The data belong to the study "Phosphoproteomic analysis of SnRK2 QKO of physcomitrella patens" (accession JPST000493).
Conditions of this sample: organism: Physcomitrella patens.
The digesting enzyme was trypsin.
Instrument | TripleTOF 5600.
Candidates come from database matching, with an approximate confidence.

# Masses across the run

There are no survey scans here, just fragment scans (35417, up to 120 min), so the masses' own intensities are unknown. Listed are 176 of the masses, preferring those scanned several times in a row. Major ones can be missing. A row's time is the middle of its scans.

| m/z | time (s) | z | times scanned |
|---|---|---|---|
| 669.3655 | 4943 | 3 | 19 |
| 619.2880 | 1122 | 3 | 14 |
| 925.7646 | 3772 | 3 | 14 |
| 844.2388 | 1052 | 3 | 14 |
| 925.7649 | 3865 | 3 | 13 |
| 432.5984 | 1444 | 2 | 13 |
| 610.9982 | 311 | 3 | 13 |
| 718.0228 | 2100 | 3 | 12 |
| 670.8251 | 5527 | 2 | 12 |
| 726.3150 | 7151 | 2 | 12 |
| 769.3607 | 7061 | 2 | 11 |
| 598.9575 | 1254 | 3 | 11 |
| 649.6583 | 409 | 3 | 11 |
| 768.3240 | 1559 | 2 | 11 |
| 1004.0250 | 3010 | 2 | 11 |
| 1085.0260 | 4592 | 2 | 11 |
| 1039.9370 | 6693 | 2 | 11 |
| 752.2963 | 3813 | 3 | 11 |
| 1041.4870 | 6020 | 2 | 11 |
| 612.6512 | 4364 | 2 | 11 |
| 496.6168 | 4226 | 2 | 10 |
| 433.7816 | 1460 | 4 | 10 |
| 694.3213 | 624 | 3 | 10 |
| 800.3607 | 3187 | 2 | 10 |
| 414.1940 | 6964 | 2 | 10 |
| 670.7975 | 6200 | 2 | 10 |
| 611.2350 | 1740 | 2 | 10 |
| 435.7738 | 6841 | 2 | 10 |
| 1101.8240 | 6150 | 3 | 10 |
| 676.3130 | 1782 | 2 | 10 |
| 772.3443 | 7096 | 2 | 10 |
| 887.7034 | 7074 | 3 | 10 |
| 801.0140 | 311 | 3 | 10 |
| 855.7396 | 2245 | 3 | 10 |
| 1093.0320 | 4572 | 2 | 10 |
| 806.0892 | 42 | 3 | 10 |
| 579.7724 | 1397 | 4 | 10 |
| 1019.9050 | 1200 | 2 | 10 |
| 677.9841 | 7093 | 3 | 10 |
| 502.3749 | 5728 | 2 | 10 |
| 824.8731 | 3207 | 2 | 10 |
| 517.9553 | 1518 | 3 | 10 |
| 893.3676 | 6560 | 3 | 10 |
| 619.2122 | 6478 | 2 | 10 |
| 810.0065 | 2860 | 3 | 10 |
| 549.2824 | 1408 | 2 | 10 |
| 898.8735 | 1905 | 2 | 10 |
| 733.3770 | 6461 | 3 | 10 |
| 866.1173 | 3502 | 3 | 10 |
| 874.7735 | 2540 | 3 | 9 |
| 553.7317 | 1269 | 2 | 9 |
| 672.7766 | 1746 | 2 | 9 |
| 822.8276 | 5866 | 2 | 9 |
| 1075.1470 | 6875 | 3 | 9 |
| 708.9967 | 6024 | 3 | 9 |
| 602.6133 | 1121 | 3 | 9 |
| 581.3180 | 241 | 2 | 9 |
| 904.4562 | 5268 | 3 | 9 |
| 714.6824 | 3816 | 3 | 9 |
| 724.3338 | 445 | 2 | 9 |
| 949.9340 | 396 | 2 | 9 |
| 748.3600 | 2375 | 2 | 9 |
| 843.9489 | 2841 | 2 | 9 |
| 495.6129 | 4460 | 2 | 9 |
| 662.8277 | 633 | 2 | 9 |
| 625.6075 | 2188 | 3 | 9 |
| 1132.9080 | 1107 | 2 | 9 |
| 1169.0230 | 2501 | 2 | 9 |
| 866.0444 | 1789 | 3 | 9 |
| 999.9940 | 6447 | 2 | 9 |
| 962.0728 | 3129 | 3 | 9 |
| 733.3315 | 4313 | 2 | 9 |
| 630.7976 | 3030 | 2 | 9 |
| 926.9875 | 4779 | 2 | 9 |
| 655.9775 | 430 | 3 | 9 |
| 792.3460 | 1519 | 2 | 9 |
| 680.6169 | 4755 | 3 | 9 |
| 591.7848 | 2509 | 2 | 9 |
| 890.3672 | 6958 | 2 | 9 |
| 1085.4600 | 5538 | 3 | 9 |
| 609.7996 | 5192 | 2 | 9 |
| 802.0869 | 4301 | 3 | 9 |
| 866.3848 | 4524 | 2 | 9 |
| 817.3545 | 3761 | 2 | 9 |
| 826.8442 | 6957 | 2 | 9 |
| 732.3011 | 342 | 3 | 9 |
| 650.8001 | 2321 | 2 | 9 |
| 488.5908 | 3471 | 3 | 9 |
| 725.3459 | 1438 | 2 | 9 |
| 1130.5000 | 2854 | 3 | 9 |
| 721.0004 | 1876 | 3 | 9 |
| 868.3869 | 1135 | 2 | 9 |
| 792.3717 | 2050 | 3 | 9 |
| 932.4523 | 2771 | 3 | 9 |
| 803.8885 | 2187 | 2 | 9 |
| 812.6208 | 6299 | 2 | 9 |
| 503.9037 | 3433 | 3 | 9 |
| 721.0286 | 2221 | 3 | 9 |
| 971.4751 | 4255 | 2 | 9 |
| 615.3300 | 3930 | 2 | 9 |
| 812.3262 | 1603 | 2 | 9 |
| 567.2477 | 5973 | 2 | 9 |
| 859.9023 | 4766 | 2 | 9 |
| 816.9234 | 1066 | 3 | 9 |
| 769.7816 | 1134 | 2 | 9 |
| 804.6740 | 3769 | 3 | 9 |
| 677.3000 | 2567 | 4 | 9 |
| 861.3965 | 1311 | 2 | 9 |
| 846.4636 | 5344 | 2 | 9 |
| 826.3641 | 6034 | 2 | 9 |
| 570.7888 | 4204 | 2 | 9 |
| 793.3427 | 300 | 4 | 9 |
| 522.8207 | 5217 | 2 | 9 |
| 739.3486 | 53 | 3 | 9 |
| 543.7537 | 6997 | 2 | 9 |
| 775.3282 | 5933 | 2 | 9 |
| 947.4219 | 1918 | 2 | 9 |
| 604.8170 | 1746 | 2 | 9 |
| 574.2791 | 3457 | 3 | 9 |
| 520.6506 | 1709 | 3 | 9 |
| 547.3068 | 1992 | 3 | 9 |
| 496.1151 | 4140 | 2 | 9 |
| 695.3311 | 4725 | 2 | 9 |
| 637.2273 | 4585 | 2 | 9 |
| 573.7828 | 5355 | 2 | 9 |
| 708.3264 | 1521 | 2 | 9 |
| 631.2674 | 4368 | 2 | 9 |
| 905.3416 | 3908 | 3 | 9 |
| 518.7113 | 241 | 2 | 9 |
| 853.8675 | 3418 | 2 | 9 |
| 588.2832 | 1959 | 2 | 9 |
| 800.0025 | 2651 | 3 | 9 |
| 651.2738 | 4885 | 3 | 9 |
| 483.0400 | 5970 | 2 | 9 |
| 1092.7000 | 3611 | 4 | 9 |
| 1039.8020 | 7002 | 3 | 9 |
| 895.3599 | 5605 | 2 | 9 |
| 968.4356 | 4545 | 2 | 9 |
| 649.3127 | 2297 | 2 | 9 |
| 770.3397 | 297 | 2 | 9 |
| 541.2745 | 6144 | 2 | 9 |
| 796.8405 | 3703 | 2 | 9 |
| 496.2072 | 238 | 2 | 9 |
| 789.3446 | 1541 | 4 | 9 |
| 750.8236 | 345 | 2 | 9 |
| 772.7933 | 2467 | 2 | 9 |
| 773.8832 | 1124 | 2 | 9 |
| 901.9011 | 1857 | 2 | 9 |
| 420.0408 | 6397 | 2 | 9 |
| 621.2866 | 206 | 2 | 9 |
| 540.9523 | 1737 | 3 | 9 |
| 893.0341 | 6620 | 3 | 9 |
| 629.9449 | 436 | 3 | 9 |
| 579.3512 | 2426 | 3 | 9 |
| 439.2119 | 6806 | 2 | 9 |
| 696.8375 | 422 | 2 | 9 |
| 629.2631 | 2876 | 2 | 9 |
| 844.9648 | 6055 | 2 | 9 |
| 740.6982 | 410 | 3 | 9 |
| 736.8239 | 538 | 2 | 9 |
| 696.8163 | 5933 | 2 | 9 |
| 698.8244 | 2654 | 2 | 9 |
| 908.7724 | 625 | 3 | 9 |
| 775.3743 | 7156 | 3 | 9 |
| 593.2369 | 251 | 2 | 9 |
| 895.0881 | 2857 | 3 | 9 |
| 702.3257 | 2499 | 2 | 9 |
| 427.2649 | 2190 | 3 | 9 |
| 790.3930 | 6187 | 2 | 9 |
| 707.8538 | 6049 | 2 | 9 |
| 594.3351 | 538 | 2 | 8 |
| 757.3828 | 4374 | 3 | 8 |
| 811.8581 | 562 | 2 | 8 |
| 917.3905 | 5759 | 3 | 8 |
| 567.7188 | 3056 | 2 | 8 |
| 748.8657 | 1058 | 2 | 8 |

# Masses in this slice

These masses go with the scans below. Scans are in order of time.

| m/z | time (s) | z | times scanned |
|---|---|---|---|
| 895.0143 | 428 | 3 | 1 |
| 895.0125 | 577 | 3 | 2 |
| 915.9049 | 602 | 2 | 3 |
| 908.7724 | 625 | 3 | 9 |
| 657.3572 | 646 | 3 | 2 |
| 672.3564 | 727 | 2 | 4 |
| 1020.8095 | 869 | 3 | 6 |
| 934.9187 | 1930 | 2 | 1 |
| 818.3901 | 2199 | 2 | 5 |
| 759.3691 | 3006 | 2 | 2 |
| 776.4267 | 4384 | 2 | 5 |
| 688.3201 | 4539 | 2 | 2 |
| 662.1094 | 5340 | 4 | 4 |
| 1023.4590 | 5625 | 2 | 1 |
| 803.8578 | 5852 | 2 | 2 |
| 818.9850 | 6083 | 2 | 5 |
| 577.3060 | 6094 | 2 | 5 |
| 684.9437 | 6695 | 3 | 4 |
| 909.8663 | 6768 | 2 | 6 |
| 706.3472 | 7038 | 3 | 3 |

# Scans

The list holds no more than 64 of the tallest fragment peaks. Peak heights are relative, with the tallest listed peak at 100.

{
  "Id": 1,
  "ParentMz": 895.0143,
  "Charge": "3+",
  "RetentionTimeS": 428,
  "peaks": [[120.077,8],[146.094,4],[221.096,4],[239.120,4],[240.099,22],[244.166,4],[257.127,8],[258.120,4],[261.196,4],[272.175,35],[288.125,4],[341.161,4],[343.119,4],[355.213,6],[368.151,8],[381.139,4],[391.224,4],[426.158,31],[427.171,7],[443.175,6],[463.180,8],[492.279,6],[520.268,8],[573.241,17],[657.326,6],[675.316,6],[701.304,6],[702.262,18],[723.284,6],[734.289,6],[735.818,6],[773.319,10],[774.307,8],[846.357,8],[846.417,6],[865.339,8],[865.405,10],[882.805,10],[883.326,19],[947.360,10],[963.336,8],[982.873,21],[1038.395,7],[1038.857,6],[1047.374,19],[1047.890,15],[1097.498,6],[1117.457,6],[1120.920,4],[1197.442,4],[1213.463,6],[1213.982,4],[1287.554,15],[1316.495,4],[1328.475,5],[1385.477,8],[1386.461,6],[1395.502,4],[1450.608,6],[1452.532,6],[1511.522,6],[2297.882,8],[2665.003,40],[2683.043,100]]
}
Candidate peptides:
- QQEGFEAESEYGDSYDNGSHT[Phospho]PR (very strong)
Fragment annotation:
* 272.18 = y2
* 734.29 = y6
* 1213.46 = y10
* 1328.48 = y11
* 947.36 = y16++
* 982.87 = y17++
* 1047.37 = y18++
* 1120.92 = y19++
* 2297.88 = y20
* 257.13 = b2
* 355.21 = y3-H3PO4
* 865.41 = y8-H3PO4
* 1287.55 = y12-H3PO4
* 1450.61 = y13-H3PO4
* 1038.40 = y18-H2O++
* 1038.86 = y18-NH3++
* 240.10 = b2-NH3
* 368.15 = b3-H2O
* 426.16 = b4-NH3
* 573.24 = b5-NH3
* 702.26 = b6-NH3
* 773.32 = b7-NH3
* 1117.46 = b10-H2O
* 1452.53 = b13-H2O
* 1197.44 = b21-H2O++
* 2683.04 = p
* 463.18 = int(EGFE)

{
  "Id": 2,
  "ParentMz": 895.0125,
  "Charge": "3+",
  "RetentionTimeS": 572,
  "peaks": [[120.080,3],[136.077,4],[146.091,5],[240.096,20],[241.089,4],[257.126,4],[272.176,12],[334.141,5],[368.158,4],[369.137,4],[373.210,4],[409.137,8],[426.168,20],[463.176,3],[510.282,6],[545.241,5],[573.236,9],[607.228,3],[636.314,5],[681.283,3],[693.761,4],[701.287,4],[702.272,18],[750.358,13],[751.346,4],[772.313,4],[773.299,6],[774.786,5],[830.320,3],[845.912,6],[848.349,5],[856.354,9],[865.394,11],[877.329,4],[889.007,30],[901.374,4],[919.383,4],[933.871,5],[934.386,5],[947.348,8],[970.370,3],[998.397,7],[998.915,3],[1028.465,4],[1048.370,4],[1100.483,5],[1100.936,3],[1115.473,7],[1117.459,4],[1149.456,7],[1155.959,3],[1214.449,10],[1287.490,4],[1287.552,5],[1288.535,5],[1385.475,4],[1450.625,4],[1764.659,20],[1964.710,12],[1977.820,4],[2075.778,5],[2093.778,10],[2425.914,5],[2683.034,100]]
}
The same precursor as scan 1, but 2 min later. A modification may sit on another residue here, which would move the fragments between the two sites. Shared peaks include that scan's b2, y2 and y16++.
Candidate peptides:
- QQEGFEAESEYGDSYDNGS[Phospho]HTPR (strong)
- QQEGFEAESEYGDSYDNGSHT[Phospho]PR (very weak)
Fragment annotation (best match):
* 272.18 = y2
* 510.28 = y4
* 848.35 = y7
* 607.23 = y10++
* 774.79 = y13++
* 1764.66 = y15
* 947.35 = y16++
* 1964.71 = y17
* 2093.78 = y18
* 1149.46 = y20++
* 257.13 = b2
* 919.38 = b8
* 636.31 = y6-H3PO4
* 750.36 = y7-H3PO4
* 830.32 = y7-H2O
* 865.39 = y8-H3PO4
* 1028.47 = y9-H3PO4
* 1115.47 = y10-H3PO4
* 1287.55 = y12-H3PO4
* 1450.63 = y13-H3PO4
* 933.87 = y17-H3PO4++
* 998.40 = y18-H3PO4++
* 240.10 = b2-NH3
* 368.16 = b3-H2O
* 369.14 = b3-NH3
* 426.17 = b4-NH3
* 573.24 = b5-NH3
* 701.29 = b6-H2O
* 702.27 = b6-NH3
* 772.31 = b7-H2O
* 773.30 = b7-NH3
* 901.37 = b8-H2O
* 1117.46 = b10-H2O
* 2075.78 = b19-H3PO4
* 889.01 = p-H2O+++
* 2683.03 = p
* 334.14 = int(EGF)
* 120.08 = imm F
* 136.08 = imm Y

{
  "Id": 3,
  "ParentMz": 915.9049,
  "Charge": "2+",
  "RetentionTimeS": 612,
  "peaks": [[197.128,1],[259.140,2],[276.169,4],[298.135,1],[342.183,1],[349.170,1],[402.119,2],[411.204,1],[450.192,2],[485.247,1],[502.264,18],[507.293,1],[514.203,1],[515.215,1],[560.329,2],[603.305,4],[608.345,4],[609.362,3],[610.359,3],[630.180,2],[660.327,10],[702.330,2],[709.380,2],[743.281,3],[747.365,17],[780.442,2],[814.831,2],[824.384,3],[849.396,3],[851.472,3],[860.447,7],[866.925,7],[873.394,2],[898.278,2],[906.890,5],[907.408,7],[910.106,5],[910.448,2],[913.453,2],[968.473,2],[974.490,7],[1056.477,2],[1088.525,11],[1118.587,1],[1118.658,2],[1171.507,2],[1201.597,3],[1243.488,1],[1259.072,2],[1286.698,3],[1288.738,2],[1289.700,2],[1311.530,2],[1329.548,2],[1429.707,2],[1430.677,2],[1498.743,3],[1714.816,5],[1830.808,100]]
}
Candidate peptides:
- FSS[Phospho]GGNLNNLSGTPETR (weak)
- FS[Phospho]SGGNLNNLSGTPETR (weak)
Fragment annotation (best match):
* 276.17 = y2
* 502.26 = y4
* 603.31 = y5
* 660.33 = y6
* 747.37 = y7
* 860.45 = y8
* 974.49 = y9
* 1088.53 = y10
* 1201.60 = y11
* 1429.71 = y14
* 630.18 = b6
* 743.28 = b7
* 1329.55 = b13
* 259.14 = y2-NH3
* 1498.74 = y15-H3PO4
* 873.39 = b9-H3PO4
* 1311.53 = b13-H2O
* 866.93 = p-H3PO4++
* 906.89 = p-H2O++
* 907.41 = p-NH3++
* 1830.81 = p

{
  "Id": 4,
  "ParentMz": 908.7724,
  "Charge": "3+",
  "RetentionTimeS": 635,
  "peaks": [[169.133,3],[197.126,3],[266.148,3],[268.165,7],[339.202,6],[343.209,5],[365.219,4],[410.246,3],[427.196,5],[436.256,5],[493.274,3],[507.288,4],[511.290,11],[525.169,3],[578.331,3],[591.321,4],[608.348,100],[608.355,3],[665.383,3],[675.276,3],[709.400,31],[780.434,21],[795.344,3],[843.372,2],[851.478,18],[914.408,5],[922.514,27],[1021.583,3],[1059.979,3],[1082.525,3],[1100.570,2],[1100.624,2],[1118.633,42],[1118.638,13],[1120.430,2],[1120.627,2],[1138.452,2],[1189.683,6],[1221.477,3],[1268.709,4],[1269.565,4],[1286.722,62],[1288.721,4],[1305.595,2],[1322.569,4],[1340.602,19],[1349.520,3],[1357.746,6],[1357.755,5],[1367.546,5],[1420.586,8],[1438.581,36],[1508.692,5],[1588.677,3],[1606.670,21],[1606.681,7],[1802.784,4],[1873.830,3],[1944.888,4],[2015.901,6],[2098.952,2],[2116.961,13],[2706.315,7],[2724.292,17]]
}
Candidate peptides:
- TGAGAS[Phospho]PPSSSGTTQAPAPVAAATPPAPAR (moderate)
- T[Phospho]GAGASPPSSSGTTQAPAPVAAATPPAPAR (very weak)
Fragment annotation (best match):
* 343.21 = y3
* 511.29 = y5
* 608.36 = y6
* 709.40 = y7
* 780.43 = y8
* 851.48 = y9
* 922.51 = y10
* 1021.58 = y11
* 1118.63 = y12
* 1189.68 = y13
* 1286.72 = y14
* 1357.76 = y15
* 1100.57 = y24++
* 525.17 = b6
* 1138.45 = b13
* 1367.55 = b15
* 1438.58 = b16
* 1606.67 = b18
* 1802.78 = b20
* 1873.83 = b21
* 1944.89 = b22
* 2015.90 = b23
* 2116.96 = b24
* 591.32 = y6-NH3
* 1100.62 = y12-H2O
* 1268.71 = y14-H2O
* 427.20 = b6-H3PO4
* 1120.43 = b13-H2O
* 1221.48 = b14-H2O
* 1269.57 = b15-H3PO4
* 1349.52 = b15-H2O
* 1340.60 = b16-H3PO4
* 1420.59 = b16-H2O
* 1508.69 = b18-H3PO4
* 1588.68 = b18-H2O
* 2098.95 = b24-H2O
* 2724.29 = p
* 169.13 = int(PV-CO)
* 197.13 = int(PV)
* 266.15 = int(PAP)
* 268.17 = int(APV)
* 339.20 = int(APVA)
* 365.22 = int(PAPV)
* 436.26 = int(PAPVA)

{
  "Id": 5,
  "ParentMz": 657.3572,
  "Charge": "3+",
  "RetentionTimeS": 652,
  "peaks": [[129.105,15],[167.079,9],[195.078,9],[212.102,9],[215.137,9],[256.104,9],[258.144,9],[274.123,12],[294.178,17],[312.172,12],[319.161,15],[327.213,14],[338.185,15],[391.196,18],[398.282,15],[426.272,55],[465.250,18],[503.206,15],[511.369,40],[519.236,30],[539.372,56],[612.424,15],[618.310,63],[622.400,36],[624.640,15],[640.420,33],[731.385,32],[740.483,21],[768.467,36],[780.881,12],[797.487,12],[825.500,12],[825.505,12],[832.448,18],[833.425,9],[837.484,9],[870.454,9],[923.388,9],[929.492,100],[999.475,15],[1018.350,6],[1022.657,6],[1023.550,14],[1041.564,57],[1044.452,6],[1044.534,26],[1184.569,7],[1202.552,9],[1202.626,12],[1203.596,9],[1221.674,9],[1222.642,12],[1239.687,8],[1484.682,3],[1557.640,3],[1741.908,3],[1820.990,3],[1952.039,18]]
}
Candidate peptides:
- RVAVITQGTDPTIVAEDGK (very strong)
Fragment annotation:
* 319.16 = y3
* 519.24 = y5
* 618.31 = y6
* 731.39 = y7
* 832.45 = y8
* 929.49 = y9
* 465.25 = y9++
* 1044.53 = y10
* 327.21 = b3
* 539.37 = b5
* 640.42 = b6
* 768.47 = b7
* 825.50 = b8
* 1041.56 = b10
* 1239.69 = b12
* 1184.57 = y12-H2O
* 622.40 = b6-H2O
* 1023.55 = b10-H2O
* 1221.67 = b12-H2O
* 1222.64 = b12-NH3
* 511.37 = a5
* 215.14 = int(IT)

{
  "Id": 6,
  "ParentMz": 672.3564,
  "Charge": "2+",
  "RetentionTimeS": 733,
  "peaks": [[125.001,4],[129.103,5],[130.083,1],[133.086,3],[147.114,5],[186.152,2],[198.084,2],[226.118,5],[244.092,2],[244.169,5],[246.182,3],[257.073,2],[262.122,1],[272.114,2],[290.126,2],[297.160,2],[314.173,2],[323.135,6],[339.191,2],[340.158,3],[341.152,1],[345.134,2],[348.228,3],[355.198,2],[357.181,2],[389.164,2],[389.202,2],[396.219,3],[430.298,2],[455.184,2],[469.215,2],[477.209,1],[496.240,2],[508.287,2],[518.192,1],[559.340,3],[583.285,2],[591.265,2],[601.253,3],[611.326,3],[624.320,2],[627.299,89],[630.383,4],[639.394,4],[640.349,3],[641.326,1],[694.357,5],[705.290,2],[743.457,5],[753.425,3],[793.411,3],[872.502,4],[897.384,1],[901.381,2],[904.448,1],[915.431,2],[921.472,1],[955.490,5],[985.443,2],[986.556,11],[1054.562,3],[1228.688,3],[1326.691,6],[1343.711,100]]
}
Candidate peptides:
- DNKNEIAEALVK (strong)
Fragment annotation:
* 147.11 = y1
* 246.18 = y2
* 430.30 = y4
* 559.34 = y5
* 630.38 = y6
* 743.46 = y7
* 872.50 = y8
* 986.56 = y9
* 1228.69 = y11
* 601.25 = b5
* 985.44 = b9
* 129.10 = y1-H2O
* 130.08 = y1-NH3
* 340.16 = b3-H2O
* 341.15 = b3-NH3
* 455.18 = b4-NH3
* 897.38 = b8-NH3
* 1343.71 = p

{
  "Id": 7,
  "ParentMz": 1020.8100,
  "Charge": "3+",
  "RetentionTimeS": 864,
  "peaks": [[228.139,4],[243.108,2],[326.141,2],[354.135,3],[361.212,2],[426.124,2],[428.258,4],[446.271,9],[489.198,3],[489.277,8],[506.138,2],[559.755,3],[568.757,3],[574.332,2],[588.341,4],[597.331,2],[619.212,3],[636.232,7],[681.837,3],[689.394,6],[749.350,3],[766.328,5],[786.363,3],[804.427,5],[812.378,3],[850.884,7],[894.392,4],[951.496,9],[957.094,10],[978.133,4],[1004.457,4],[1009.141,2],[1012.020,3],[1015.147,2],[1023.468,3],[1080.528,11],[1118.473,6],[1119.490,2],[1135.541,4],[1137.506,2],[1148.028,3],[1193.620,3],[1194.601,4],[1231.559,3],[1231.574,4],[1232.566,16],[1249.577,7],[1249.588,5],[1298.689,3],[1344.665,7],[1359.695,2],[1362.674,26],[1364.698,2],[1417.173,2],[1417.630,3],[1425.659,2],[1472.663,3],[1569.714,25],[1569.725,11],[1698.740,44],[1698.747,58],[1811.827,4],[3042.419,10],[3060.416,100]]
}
Candidate peptides: no reliable match

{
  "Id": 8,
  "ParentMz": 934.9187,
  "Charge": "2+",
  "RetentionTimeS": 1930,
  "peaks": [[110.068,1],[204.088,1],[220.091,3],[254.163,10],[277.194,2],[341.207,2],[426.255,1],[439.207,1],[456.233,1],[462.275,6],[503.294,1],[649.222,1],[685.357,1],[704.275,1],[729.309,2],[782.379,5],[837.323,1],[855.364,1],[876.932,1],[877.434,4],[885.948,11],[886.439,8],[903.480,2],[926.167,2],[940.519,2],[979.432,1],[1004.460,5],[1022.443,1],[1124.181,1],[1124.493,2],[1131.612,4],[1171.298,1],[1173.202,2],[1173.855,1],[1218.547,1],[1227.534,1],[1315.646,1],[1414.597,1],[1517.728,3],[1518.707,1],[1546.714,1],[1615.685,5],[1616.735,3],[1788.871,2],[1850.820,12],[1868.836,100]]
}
Candidate peptides:
- RPSDS[Phospho]DVESEALQVTR (moderate)
- RPS[Phospho]DSDVESEALQVTR (very weak)
Fragment annotation (best match):
* 503.29 = y4
* 903.48 = y8
* 1131.61 = y10
* 1615.69 = y14
* 254.16 = b2
* 837.32 = b7
* 1315.65 = y12-H3PO4
* 1517.73 = y14-H3PO4
* 885.95 = p-H3PO4++

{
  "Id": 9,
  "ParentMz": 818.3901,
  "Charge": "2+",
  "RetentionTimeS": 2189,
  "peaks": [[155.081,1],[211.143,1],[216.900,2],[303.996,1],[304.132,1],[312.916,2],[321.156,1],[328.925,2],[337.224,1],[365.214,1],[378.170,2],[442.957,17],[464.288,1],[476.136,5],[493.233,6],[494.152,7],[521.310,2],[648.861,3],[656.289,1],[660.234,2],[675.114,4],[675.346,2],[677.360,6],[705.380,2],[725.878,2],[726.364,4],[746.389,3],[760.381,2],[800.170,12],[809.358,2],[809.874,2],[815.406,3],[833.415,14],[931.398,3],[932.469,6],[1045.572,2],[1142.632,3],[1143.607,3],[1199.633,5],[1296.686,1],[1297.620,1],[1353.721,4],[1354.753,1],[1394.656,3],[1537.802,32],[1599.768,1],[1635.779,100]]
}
Candidate peptides:
- SPGPGPLVSALS[Phospho]GSSSR (moderate)
- SPGPGPLVSALSGSSS[Phospho]R (very weak)
- SPGPGPLVSALSGSS[Phospho]SR (very weak)
- SPGPGPLVSALSGS[Phospho]SSR (very weak)
Fragment annotation (best match):
* 660.23 = y6
* 931.40 = y9
* 1297.62 = y13
* 1394.66 = y14
* 493.23 = b6
* 705.38 = b8
* 675.35 = y7-H3PO4
* 746.39 = y8-H3PO4
* 833.42 = y9-H3PO4
* 932.47 = y10-H3PO4
* 1142.63 = y12-H3PO4
* 1199.63 = y13-H3PO4
* 1296.69 = y14-H3PO4
* 648.86 = y14-H3PO4++
* 1353.72 = y15-H3PO4
* 677.36 = y15-H3PO4++
* 725.88 = y16-H3PO4++
* 321.16 = b4-H2O
* 378.17 = b5-H2O
* 1045.57 = b12-H3PO4
* 809.87 = p-NH3++
* 365.21 = int(PGPL)

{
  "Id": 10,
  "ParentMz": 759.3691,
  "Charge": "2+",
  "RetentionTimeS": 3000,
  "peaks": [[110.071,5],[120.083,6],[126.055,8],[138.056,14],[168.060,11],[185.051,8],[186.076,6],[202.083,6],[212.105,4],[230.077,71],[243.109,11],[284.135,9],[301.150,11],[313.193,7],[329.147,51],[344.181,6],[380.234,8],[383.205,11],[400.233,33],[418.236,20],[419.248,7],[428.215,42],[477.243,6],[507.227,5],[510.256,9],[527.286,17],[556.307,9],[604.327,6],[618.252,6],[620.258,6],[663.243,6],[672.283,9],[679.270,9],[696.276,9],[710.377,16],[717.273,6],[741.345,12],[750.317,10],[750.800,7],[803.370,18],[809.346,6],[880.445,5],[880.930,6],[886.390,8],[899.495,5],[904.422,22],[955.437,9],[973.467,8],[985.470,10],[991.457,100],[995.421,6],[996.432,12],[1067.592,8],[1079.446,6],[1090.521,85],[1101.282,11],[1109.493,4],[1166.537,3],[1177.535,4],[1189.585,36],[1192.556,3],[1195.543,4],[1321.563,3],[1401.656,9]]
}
Candidate peptides:
- DNVVVSTSC[Carbamidomethyl]SLLHS (very strong)
Fragment annotation:
* 243.11 = y2
* 556.31 = y5
* 803.37 = y7
* 904.42 = y8
* 991.46 = y9
* 1090.52 = y10
* 1189.59 = y11
* 230.08 = b2
* 329.15 = b3
* 428.22 = b4
* 527.29 = b5
* 510.26 = b5-NH3
* 202.08 = a2
* 301.15 = a3
* 110.07 = imm H

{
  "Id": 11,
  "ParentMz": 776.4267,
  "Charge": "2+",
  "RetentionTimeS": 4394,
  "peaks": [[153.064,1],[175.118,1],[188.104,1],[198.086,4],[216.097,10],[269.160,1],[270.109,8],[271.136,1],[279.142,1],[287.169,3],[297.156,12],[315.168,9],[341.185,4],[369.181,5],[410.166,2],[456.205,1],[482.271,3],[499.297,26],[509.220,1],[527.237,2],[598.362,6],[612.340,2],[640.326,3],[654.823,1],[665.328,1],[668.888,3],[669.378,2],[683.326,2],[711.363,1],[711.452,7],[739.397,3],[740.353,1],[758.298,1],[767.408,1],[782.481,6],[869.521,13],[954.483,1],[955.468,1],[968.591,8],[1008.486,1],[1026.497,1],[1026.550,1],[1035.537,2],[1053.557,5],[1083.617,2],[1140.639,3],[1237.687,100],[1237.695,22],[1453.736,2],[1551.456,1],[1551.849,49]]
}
Candidate peptides:
- NTVPGDVSALVPGGIR (very strong)
Fragment annotation:
* 175.12 = y1
* 499.30 = y5
* 598.36 = y6
* 711.45 = y7
* 782.48 = y8
* 869.52 = y9
* 968.59 = y10
* 1083.62 = y11
* 1140.64 = y12
* 1237.69 = y13
* 668.89 = y14++
* 216.10 = b2
* 315.17 = b3
* 683.33 = b7
* 954.48 = b10
* 1053.56 = b11
* 482.27 = y5-NH3
* 198.09 = b2-H2O
* 297.16 = b3-H2O
* 665.33 = b7-H2O
* 1035.54 = b11-H2O
* 188.10 = a2
* 287.17 = a3
* 767.41 = p-H2O++
* 1551.85 = p
* 270.11 = int(PGD)
* 456.21 = int(PGDVS)

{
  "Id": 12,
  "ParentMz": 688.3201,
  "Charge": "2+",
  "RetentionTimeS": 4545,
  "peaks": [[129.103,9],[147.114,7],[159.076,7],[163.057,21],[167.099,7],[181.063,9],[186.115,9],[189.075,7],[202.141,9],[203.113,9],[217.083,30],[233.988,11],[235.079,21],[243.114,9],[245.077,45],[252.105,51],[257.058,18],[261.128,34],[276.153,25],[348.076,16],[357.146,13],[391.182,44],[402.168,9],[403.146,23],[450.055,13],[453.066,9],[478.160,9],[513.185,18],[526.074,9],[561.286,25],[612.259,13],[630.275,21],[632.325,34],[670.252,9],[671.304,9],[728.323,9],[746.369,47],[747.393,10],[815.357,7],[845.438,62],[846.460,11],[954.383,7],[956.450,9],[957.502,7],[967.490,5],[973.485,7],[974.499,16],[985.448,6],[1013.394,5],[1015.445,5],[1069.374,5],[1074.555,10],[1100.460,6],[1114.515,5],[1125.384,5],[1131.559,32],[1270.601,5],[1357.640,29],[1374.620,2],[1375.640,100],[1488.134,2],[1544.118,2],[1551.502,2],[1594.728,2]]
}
Candidate peptides:
- DEGTQVNAGIDEK (very strong)
Fragment annotation:
* 147.11 = y1
* 276.15 = y2
* 391.18 = y3
* 561.29 = y5
* 632.33 = y6
* 746.37 = y7
* 845.44 = y8
* 973.49 = y9
* 1074.56 = y10
* 1131.56 = y11
* 245.08 = b2
* 403.15 = b4
* 630.28 = b6
* 815.36 = b8
* 985.45 = b10
* 129.10 = y1-H2O
* 956.45 = y9-NH3
* 1114.52 = y11-NH3
* 513.19 = b5-H2O
* 612.26 = b6-H2O
* 217.08 = a2
* 1375.64 = p
* 159.08 = int(GT)

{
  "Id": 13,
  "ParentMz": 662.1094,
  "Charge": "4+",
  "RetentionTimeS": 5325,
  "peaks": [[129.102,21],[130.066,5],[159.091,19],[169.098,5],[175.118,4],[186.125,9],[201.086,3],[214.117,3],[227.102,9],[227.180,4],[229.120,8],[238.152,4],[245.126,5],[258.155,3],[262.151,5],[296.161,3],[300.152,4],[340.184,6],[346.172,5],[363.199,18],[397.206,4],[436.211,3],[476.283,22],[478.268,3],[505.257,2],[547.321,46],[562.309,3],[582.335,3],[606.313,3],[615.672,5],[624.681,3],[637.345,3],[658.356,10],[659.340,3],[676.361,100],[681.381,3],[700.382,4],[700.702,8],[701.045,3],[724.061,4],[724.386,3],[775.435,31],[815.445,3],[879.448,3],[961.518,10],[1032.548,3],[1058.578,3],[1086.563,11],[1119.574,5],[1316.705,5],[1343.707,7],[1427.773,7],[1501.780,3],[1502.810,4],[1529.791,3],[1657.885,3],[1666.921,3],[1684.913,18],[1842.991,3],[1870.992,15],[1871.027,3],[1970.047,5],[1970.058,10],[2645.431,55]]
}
Candidate peptides:
- NVKPELLENRPHVSAWVEAITSR (very strong)
Fragment annotation:
* 175.12 = y1
* 262.15 = y2
* 363.20 = y3
* 476.28 = y4
* 547.32 = y5
* 676.36 = y6
* 775.44 = y7
* 961.52 = y8
* 1032.55 = y9
* 1119.57 = y10
* 214.12 = b2
* 1427.77 = b12
* 1684.91 = b15
* 562.31 = b15+++
* 1870.99 = b16
* 1970.06 = b17
* 700.38 = b18+++
* 724.06 = b19+++
* 245.13 = y2-NH3
* 346.17 = y3-NH3
* 658.36 = y6-H2O
* 659.34 = y6-NH3
* 637.35 = b11-NH3++
* 1666.92 = b15-H2O
* 186.13 = a2
* 1842.99 = a16
* 2645.43 = p
* 201.09 = int(EA)
* 227.10 = int(PE)
* 229.12 = int(VE)
* 340.18 = int(PEL)
* 159.09 = imm W

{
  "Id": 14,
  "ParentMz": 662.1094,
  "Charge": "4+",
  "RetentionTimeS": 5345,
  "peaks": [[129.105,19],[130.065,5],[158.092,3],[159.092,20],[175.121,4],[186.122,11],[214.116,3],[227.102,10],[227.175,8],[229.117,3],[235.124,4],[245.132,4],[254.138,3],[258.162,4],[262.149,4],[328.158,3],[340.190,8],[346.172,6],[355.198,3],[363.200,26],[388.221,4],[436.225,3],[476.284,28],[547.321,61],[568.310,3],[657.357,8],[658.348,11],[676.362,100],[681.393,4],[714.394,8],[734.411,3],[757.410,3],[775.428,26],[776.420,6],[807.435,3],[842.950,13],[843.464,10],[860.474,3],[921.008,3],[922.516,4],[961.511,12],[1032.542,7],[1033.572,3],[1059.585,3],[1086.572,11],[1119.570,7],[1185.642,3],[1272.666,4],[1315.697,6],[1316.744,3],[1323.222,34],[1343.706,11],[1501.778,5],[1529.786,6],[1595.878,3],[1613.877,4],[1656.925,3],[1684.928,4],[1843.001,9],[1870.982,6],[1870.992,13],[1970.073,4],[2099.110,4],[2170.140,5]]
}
Same precursor as scan 13 and at about the same time. Shared peaks include that scan's y3, y4, y5, y6, y7, y8, y9 and y10.
Candidate peptides:
- NVKPELLENRPHVSAWVEAITSR (very strong)
Fragment annotation:
* 175.12 = y1
* 262.15 = y2
* 363.20 = y3
* 476.28 = y4
* 547.32 = y5
* 676.36 = y6
* 775.43 = y7
* 388.22 = y7++
* 961.51 = y8
* 1032.54 = y9
* 1119.57 = y10
* 214.12 = b2
* 568.31 = b5
* 681.39 = b6
* 714.39 = b12++
* 1613.88 = b14
* 807.44 = b14++
* 1684.93 = b15
* 842.95 = b15++
* 1870.99 = b16
* 1970.07 = b17
* 657.36 = b17+++
* 2099.11 = b18
* 2170.14 = b19
* 158.09 = y1-NH3
* 346.17 = y3-NH3
* 658.35 = y6-H2O
* 757.41 = y7-H2O
* 1595.88 = b14-H2O
* 186.12 = a2
* 1656.93 = a15
* 1843.00 = a16
* 227.10 = int(PE)
* 227.18 = int(LL)
* 229.12 = int(VE)
* 340.19 = int(PEL)
* 355.20 = int(KPE)
* 159.09 = imm W

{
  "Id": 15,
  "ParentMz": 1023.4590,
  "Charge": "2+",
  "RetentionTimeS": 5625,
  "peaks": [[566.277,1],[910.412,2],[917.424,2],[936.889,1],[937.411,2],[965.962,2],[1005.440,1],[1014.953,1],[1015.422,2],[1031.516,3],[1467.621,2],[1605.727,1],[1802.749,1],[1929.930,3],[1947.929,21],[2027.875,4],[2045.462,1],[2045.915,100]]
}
Candidate peptides:
- ERYAS[Phospho]GRDPEAYNNVPK (weak)
Fragment annotation:
* 1031.52 = y9
* 1802.75 = b15
* 917.42 = b8-H3PO4
* 1605.73 = b14-H3PO4
* 1014.95 = p-NH3++
* 2045.92 = p

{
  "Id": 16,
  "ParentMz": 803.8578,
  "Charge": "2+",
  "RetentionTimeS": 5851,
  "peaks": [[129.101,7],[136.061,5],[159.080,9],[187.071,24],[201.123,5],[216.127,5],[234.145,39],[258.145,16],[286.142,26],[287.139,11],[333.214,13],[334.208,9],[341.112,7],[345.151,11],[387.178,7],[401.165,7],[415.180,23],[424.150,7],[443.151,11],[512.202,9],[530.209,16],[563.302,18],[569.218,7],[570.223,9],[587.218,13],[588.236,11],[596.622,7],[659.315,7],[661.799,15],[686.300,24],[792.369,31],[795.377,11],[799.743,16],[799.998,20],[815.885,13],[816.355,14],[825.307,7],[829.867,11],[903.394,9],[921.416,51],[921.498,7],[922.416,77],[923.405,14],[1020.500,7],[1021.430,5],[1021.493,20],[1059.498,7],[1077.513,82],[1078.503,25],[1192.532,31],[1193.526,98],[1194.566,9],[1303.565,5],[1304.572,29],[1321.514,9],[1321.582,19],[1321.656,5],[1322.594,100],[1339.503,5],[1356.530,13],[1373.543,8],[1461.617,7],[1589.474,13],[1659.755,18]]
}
Candidate peptides:
- DAVEDGVENDTEVSK (very strong)
Fragment annotation:
* 234.15 = y2
* 333.21 = y3
* 563.30 = y5
* 792.37 = y7
* 921.42 = y8
* 1020.50 = y9
* 1077.51 = y10
* 1192.53 = y11
* 1321.58 = y12
* 187.07 = b2
* 286.14 = b3
* 415.18 = b4
* 530.21 = b5
* 686.30 = b7
* 129.10 = y1-H2O
* 903.39 = y8-H2O
* 1059.50 = y10-H2O
* 1303.57 = y12-H2O
* 1304.57 = y12-NH3
* 512.20 = b5-H2O
* 569.22 = b6-H2O
* 1356.53 = b13-NH3
* 258.15 = a3
* 401.17 = int(VEDG)

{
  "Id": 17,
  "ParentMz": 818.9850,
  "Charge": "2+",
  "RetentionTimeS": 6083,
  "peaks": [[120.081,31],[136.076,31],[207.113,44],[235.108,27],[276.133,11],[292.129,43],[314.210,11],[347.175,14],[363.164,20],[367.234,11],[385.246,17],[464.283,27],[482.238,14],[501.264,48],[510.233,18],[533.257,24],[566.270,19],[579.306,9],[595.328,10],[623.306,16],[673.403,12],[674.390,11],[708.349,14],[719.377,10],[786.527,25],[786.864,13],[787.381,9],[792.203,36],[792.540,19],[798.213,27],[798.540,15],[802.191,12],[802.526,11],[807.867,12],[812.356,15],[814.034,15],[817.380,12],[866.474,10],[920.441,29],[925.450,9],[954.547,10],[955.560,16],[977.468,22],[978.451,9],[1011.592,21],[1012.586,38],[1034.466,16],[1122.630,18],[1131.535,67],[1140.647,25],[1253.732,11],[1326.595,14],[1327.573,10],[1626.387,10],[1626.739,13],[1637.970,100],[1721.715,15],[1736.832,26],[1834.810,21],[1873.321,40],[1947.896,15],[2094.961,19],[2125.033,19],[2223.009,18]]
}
Candidate peptides:
- SLLALQGPLAGEVLQK (strong)
Fragment annotation:
* 954.55 = y9
* 1011.59 = y10
* 314.21 = b3
* 385.25 = b4
* 1122.63 = y11-NH3
* 367.23 = b4-H2O

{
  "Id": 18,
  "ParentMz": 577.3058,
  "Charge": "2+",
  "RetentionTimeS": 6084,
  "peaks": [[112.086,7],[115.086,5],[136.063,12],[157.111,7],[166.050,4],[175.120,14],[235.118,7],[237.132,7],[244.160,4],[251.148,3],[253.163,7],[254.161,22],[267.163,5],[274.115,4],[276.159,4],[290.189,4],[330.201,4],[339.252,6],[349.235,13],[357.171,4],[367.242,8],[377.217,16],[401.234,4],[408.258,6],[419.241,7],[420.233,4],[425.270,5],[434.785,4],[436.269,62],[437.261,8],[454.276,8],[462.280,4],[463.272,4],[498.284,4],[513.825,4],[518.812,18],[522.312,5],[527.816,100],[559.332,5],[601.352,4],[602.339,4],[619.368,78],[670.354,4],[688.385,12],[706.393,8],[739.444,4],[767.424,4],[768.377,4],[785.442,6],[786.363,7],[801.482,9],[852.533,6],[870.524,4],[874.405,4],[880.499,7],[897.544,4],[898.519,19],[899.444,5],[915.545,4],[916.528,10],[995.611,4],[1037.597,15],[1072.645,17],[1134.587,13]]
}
Candidate peptides:
- RPLS[Phospho]PPHLR with an M+1 precursor (very strong)
Fragment annotation:
* 175.12 = y1
* 425.27 = y3
* 522.31 = y4
* 619.37 = y5
* 786.36 = y6
* 899.44 = y7
* 254.16 = b2
* 367.24 = b3
* 602.34 = y5-NH3
* 688.39 = y6-H3PO4
* 801.48 = y7-H3PO4
* 401.23 = y7-H3PO4++
* 898.52 = y8-H3PO4
* 237.13 = b2-NH3
* 349.24 = b3-H2O
* 436.27 = b4-H3PO4
* 267.16 = b5-H3PO4++
* 767.42 = b7-H3PO4
* 880.50 = b8-H3PO4
* 339.25 = a3
* 527.82 = p-H3PO4++
* 235.12 = int(PH)
* 251.15 = int(HL)
* 112.09 = imm R-NH3

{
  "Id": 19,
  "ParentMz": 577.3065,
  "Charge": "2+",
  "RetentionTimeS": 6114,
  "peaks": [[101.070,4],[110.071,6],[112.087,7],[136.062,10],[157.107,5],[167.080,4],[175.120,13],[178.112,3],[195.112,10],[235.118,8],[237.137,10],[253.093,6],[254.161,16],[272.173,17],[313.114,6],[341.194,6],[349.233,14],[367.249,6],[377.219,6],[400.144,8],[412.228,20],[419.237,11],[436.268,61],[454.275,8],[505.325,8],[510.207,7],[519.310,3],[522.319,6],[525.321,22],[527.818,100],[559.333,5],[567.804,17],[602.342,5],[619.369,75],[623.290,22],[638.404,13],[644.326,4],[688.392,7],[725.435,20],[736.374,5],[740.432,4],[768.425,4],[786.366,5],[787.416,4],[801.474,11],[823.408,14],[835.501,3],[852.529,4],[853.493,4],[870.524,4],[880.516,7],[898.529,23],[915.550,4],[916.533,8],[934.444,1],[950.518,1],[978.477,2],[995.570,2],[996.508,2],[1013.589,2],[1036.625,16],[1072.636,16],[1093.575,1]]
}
Candidate peptides:
- RPLS[Phospho]PPHLR with an M+1 precursor (very strong)
Fragment annotation:
* 175.12 = y1
* 522.32 = y4
* 619.37 = y5
* 786.37 = y6
* 996.51 = y8
* 254.16 = b2
* 367.25 = b3
* 602.34 = y5-NH3
* 688.39 = y6-H3PO4
* 801.47 = y7-H3PO4
* 898.53 = y8-H3PO4
* 237.14 = b2-NH3
* 349.23 = b3-H2O
* 436.27 = b4-H3PO4
* 880.52 = b8-H3PO4
* 527.82 = p-H3PO4++
* 567.80 = p-H2O++
* 195.11 = int(PP)
* 235.12 = int(PH)
* 110.07 = imm H
* 112.09 = imm R-NH3

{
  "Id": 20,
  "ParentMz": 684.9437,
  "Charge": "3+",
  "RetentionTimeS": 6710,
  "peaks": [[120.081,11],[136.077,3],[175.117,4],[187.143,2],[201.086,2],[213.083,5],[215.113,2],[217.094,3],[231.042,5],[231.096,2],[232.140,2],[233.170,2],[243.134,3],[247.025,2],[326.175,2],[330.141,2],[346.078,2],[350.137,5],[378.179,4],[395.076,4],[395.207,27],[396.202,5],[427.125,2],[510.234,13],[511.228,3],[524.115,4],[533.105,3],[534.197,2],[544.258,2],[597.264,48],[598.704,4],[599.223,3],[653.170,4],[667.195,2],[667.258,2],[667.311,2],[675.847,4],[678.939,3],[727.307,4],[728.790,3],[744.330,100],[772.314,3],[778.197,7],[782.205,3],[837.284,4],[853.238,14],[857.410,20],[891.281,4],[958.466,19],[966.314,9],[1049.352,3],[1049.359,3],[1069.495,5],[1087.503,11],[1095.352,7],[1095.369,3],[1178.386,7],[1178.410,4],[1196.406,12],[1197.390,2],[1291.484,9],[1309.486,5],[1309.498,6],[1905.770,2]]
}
Candidate peptides:
- C[Glutathione]DEEALETLFSDYGR (strong)
Fragment annotation:
* 175.12 = y1
* 232.14 = y2
* 395.21 = y3
* 510.23 = y4
* 597.26 = y5
* 744.33 = y6
* 857.41 = y7
* 958.47 = y8
* 1087.50 = y9
* 544.26 = y9++
* 524.12 = b2
* 782.21 = b4
* 853.24 = b5
* 966.31 = b6
* 1095.35 = b7
* 1196.41 = b8
* 1309.50 = b9
* 215.11 = y2-NH3
* 378.18 = y3-NH3
* 727.31 = y6-NH3
* 1069.50 = y9-H2O
* 1178.39 = b8-H2O
* 1291.48 = b9-H2O
* 678.94 = p-H2O+++
* 201.09 = int(EA)
* 231.10 = int(ET)
* 243.13 = int(LE)
* 350.14 = int(FSD)
* 120.08 = imm F
* 136.08 = imm Y

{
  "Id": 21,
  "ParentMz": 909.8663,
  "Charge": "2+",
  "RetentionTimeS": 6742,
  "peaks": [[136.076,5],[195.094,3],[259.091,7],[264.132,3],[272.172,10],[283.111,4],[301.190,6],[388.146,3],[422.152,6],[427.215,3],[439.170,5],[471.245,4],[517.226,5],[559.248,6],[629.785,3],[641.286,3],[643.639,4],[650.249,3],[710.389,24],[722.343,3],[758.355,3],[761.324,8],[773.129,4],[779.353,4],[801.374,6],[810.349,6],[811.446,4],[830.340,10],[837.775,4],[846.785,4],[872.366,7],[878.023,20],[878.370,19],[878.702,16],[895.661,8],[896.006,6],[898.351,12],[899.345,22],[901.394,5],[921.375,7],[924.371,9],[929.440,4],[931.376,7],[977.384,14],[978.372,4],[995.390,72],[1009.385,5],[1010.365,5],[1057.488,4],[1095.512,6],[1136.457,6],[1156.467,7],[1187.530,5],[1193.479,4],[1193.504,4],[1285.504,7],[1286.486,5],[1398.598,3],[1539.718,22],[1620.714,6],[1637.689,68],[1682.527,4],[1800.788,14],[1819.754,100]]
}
Candidate peptides:
- EEYLEEQPTC[Carbamidomethyl]ST[Phospho]PR (weak)
- EEYLEEQPTC[Carbamidomethyl]S[Phospho]TPR (very weak)
- EEYLEEQPT[Phospho]C[Carbamidomethyl]STPR (very weak)
Fragment annotation (best match):
* 272.17 = y2
* 898.35 = y7
* 259.09 = b2
* 422.15 = b3
* 921.38 = b7
* 1009.39 = y8-NH3
* 1057.49 = y9-H3PO4
* 517.23 = b4-H2O
* 136.08 = imm Y

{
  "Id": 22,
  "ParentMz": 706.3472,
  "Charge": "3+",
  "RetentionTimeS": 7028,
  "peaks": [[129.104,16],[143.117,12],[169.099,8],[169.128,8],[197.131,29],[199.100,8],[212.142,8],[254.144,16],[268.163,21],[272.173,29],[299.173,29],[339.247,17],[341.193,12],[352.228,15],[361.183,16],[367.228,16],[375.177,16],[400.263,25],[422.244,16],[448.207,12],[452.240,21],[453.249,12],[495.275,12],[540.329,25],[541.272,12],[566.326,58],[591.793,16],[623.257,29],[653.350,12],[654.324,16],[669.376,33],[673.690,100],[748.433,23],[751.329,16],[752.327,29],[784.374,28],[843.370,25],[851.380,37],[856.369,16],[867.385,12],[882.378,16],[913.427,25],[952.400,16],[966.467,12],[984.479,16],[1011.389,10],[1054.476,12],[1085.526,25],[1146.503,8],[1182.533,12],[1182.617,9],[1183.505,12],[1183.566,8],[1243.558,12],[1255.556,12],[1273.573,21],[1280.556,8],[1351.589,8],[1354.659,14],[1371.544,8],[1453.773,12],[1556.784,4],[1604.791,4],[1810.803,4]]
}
Candidate peptides:
- VPAVQAVTAPTAEDEAS[Phospho]PRK (very strong)
Fragment annotation:
* 400.26 = y3
* 882.38 = y7
* 1183.51 = y10
* 1280.56 = y11
* 1351.59 = y12
* 197.13 = b2
* 268.16 = b3
* 367.23 = b4
* 566.33 = b6
* 129.10 = y1-H2O
* 540.33 = y5-H3PO4
* 669.38 = y6-H3PO4
* 375.18 = y6-H2O++
* 913.43 = y8-H3PO4
* 984.48 = y9-H3PO4
* 1085.53 = y10-H3PO4
* 591.79 = y11-H3PO4++
* 1354.66 = y13-H3PO4
* 867.39 = y16-NH3++
* 748.43 = b8-H2O
* 673.69 = p-H3PO4+++
* 169.10 = int(PA)
* 299.17 = int(AVQ)

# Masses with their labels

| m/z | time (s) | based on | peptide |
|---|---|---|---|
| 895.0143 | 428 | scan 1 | QQEGFEAESEYGDSYDNGSHT[Phospho]PR |
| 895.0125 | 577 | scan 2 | QQEGFEAESEYGDSYDNGS[Phospho]HTPR (site uncertain) |
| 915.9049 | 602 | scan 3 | FSS[Phospho]GGNLNNLSGTPETR (site uncertain) |
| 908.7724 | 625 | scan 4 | TGAGAS[Phospho]PPSSSGTTQAPAPVAAATPPAPAR (site uncertain) |
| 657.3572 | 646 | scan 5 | RVAVITQGTDPTIVAEDGK |
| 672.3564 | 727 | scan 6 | DNKNEIAEALVK |
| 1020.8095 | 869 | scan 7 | unassigned |
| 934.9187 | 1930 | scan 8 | RPSDS[Phospho]DVESEALQVTR (site uncertain) |
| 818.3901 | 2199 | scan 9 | SPGPGPLVSALS[Phospho]GSSSR (site uncertain) |
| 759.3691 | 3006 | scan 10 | DNVVVSTSC[Carbamidomethyl]SLLHS |
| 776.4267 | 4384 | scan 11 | NTVPGDVSALVPGGIR |
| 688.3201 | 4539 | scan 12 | DEGTQVNAGIDEK |
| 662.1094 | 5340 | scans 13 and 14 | NVKPELLENRPHVSAWVEAITSR |
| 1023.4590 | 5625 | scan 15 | ERYAS[Phospho]GRDPEAYNNVPK (uncertain) |
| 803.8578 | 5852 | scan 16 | DAVEDGVENDTEVSK |
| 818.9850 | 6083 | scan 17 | SLLALQGPLAGEVLQK |
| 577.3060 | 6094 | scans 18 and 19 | RPLS[Phospho]PPHLR with an M+1 precursor |
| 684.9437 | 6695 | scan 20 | C[Glutathione]DEEALETLFSDYGR |
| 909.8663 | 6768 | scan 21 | EEYLEEQPTC[Carbamidomethyl]ST[Phospho]PR (site uncertain) |
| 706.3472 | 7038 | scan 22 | VPAVQAVTAPTAEDEAS[Phospho]PRK |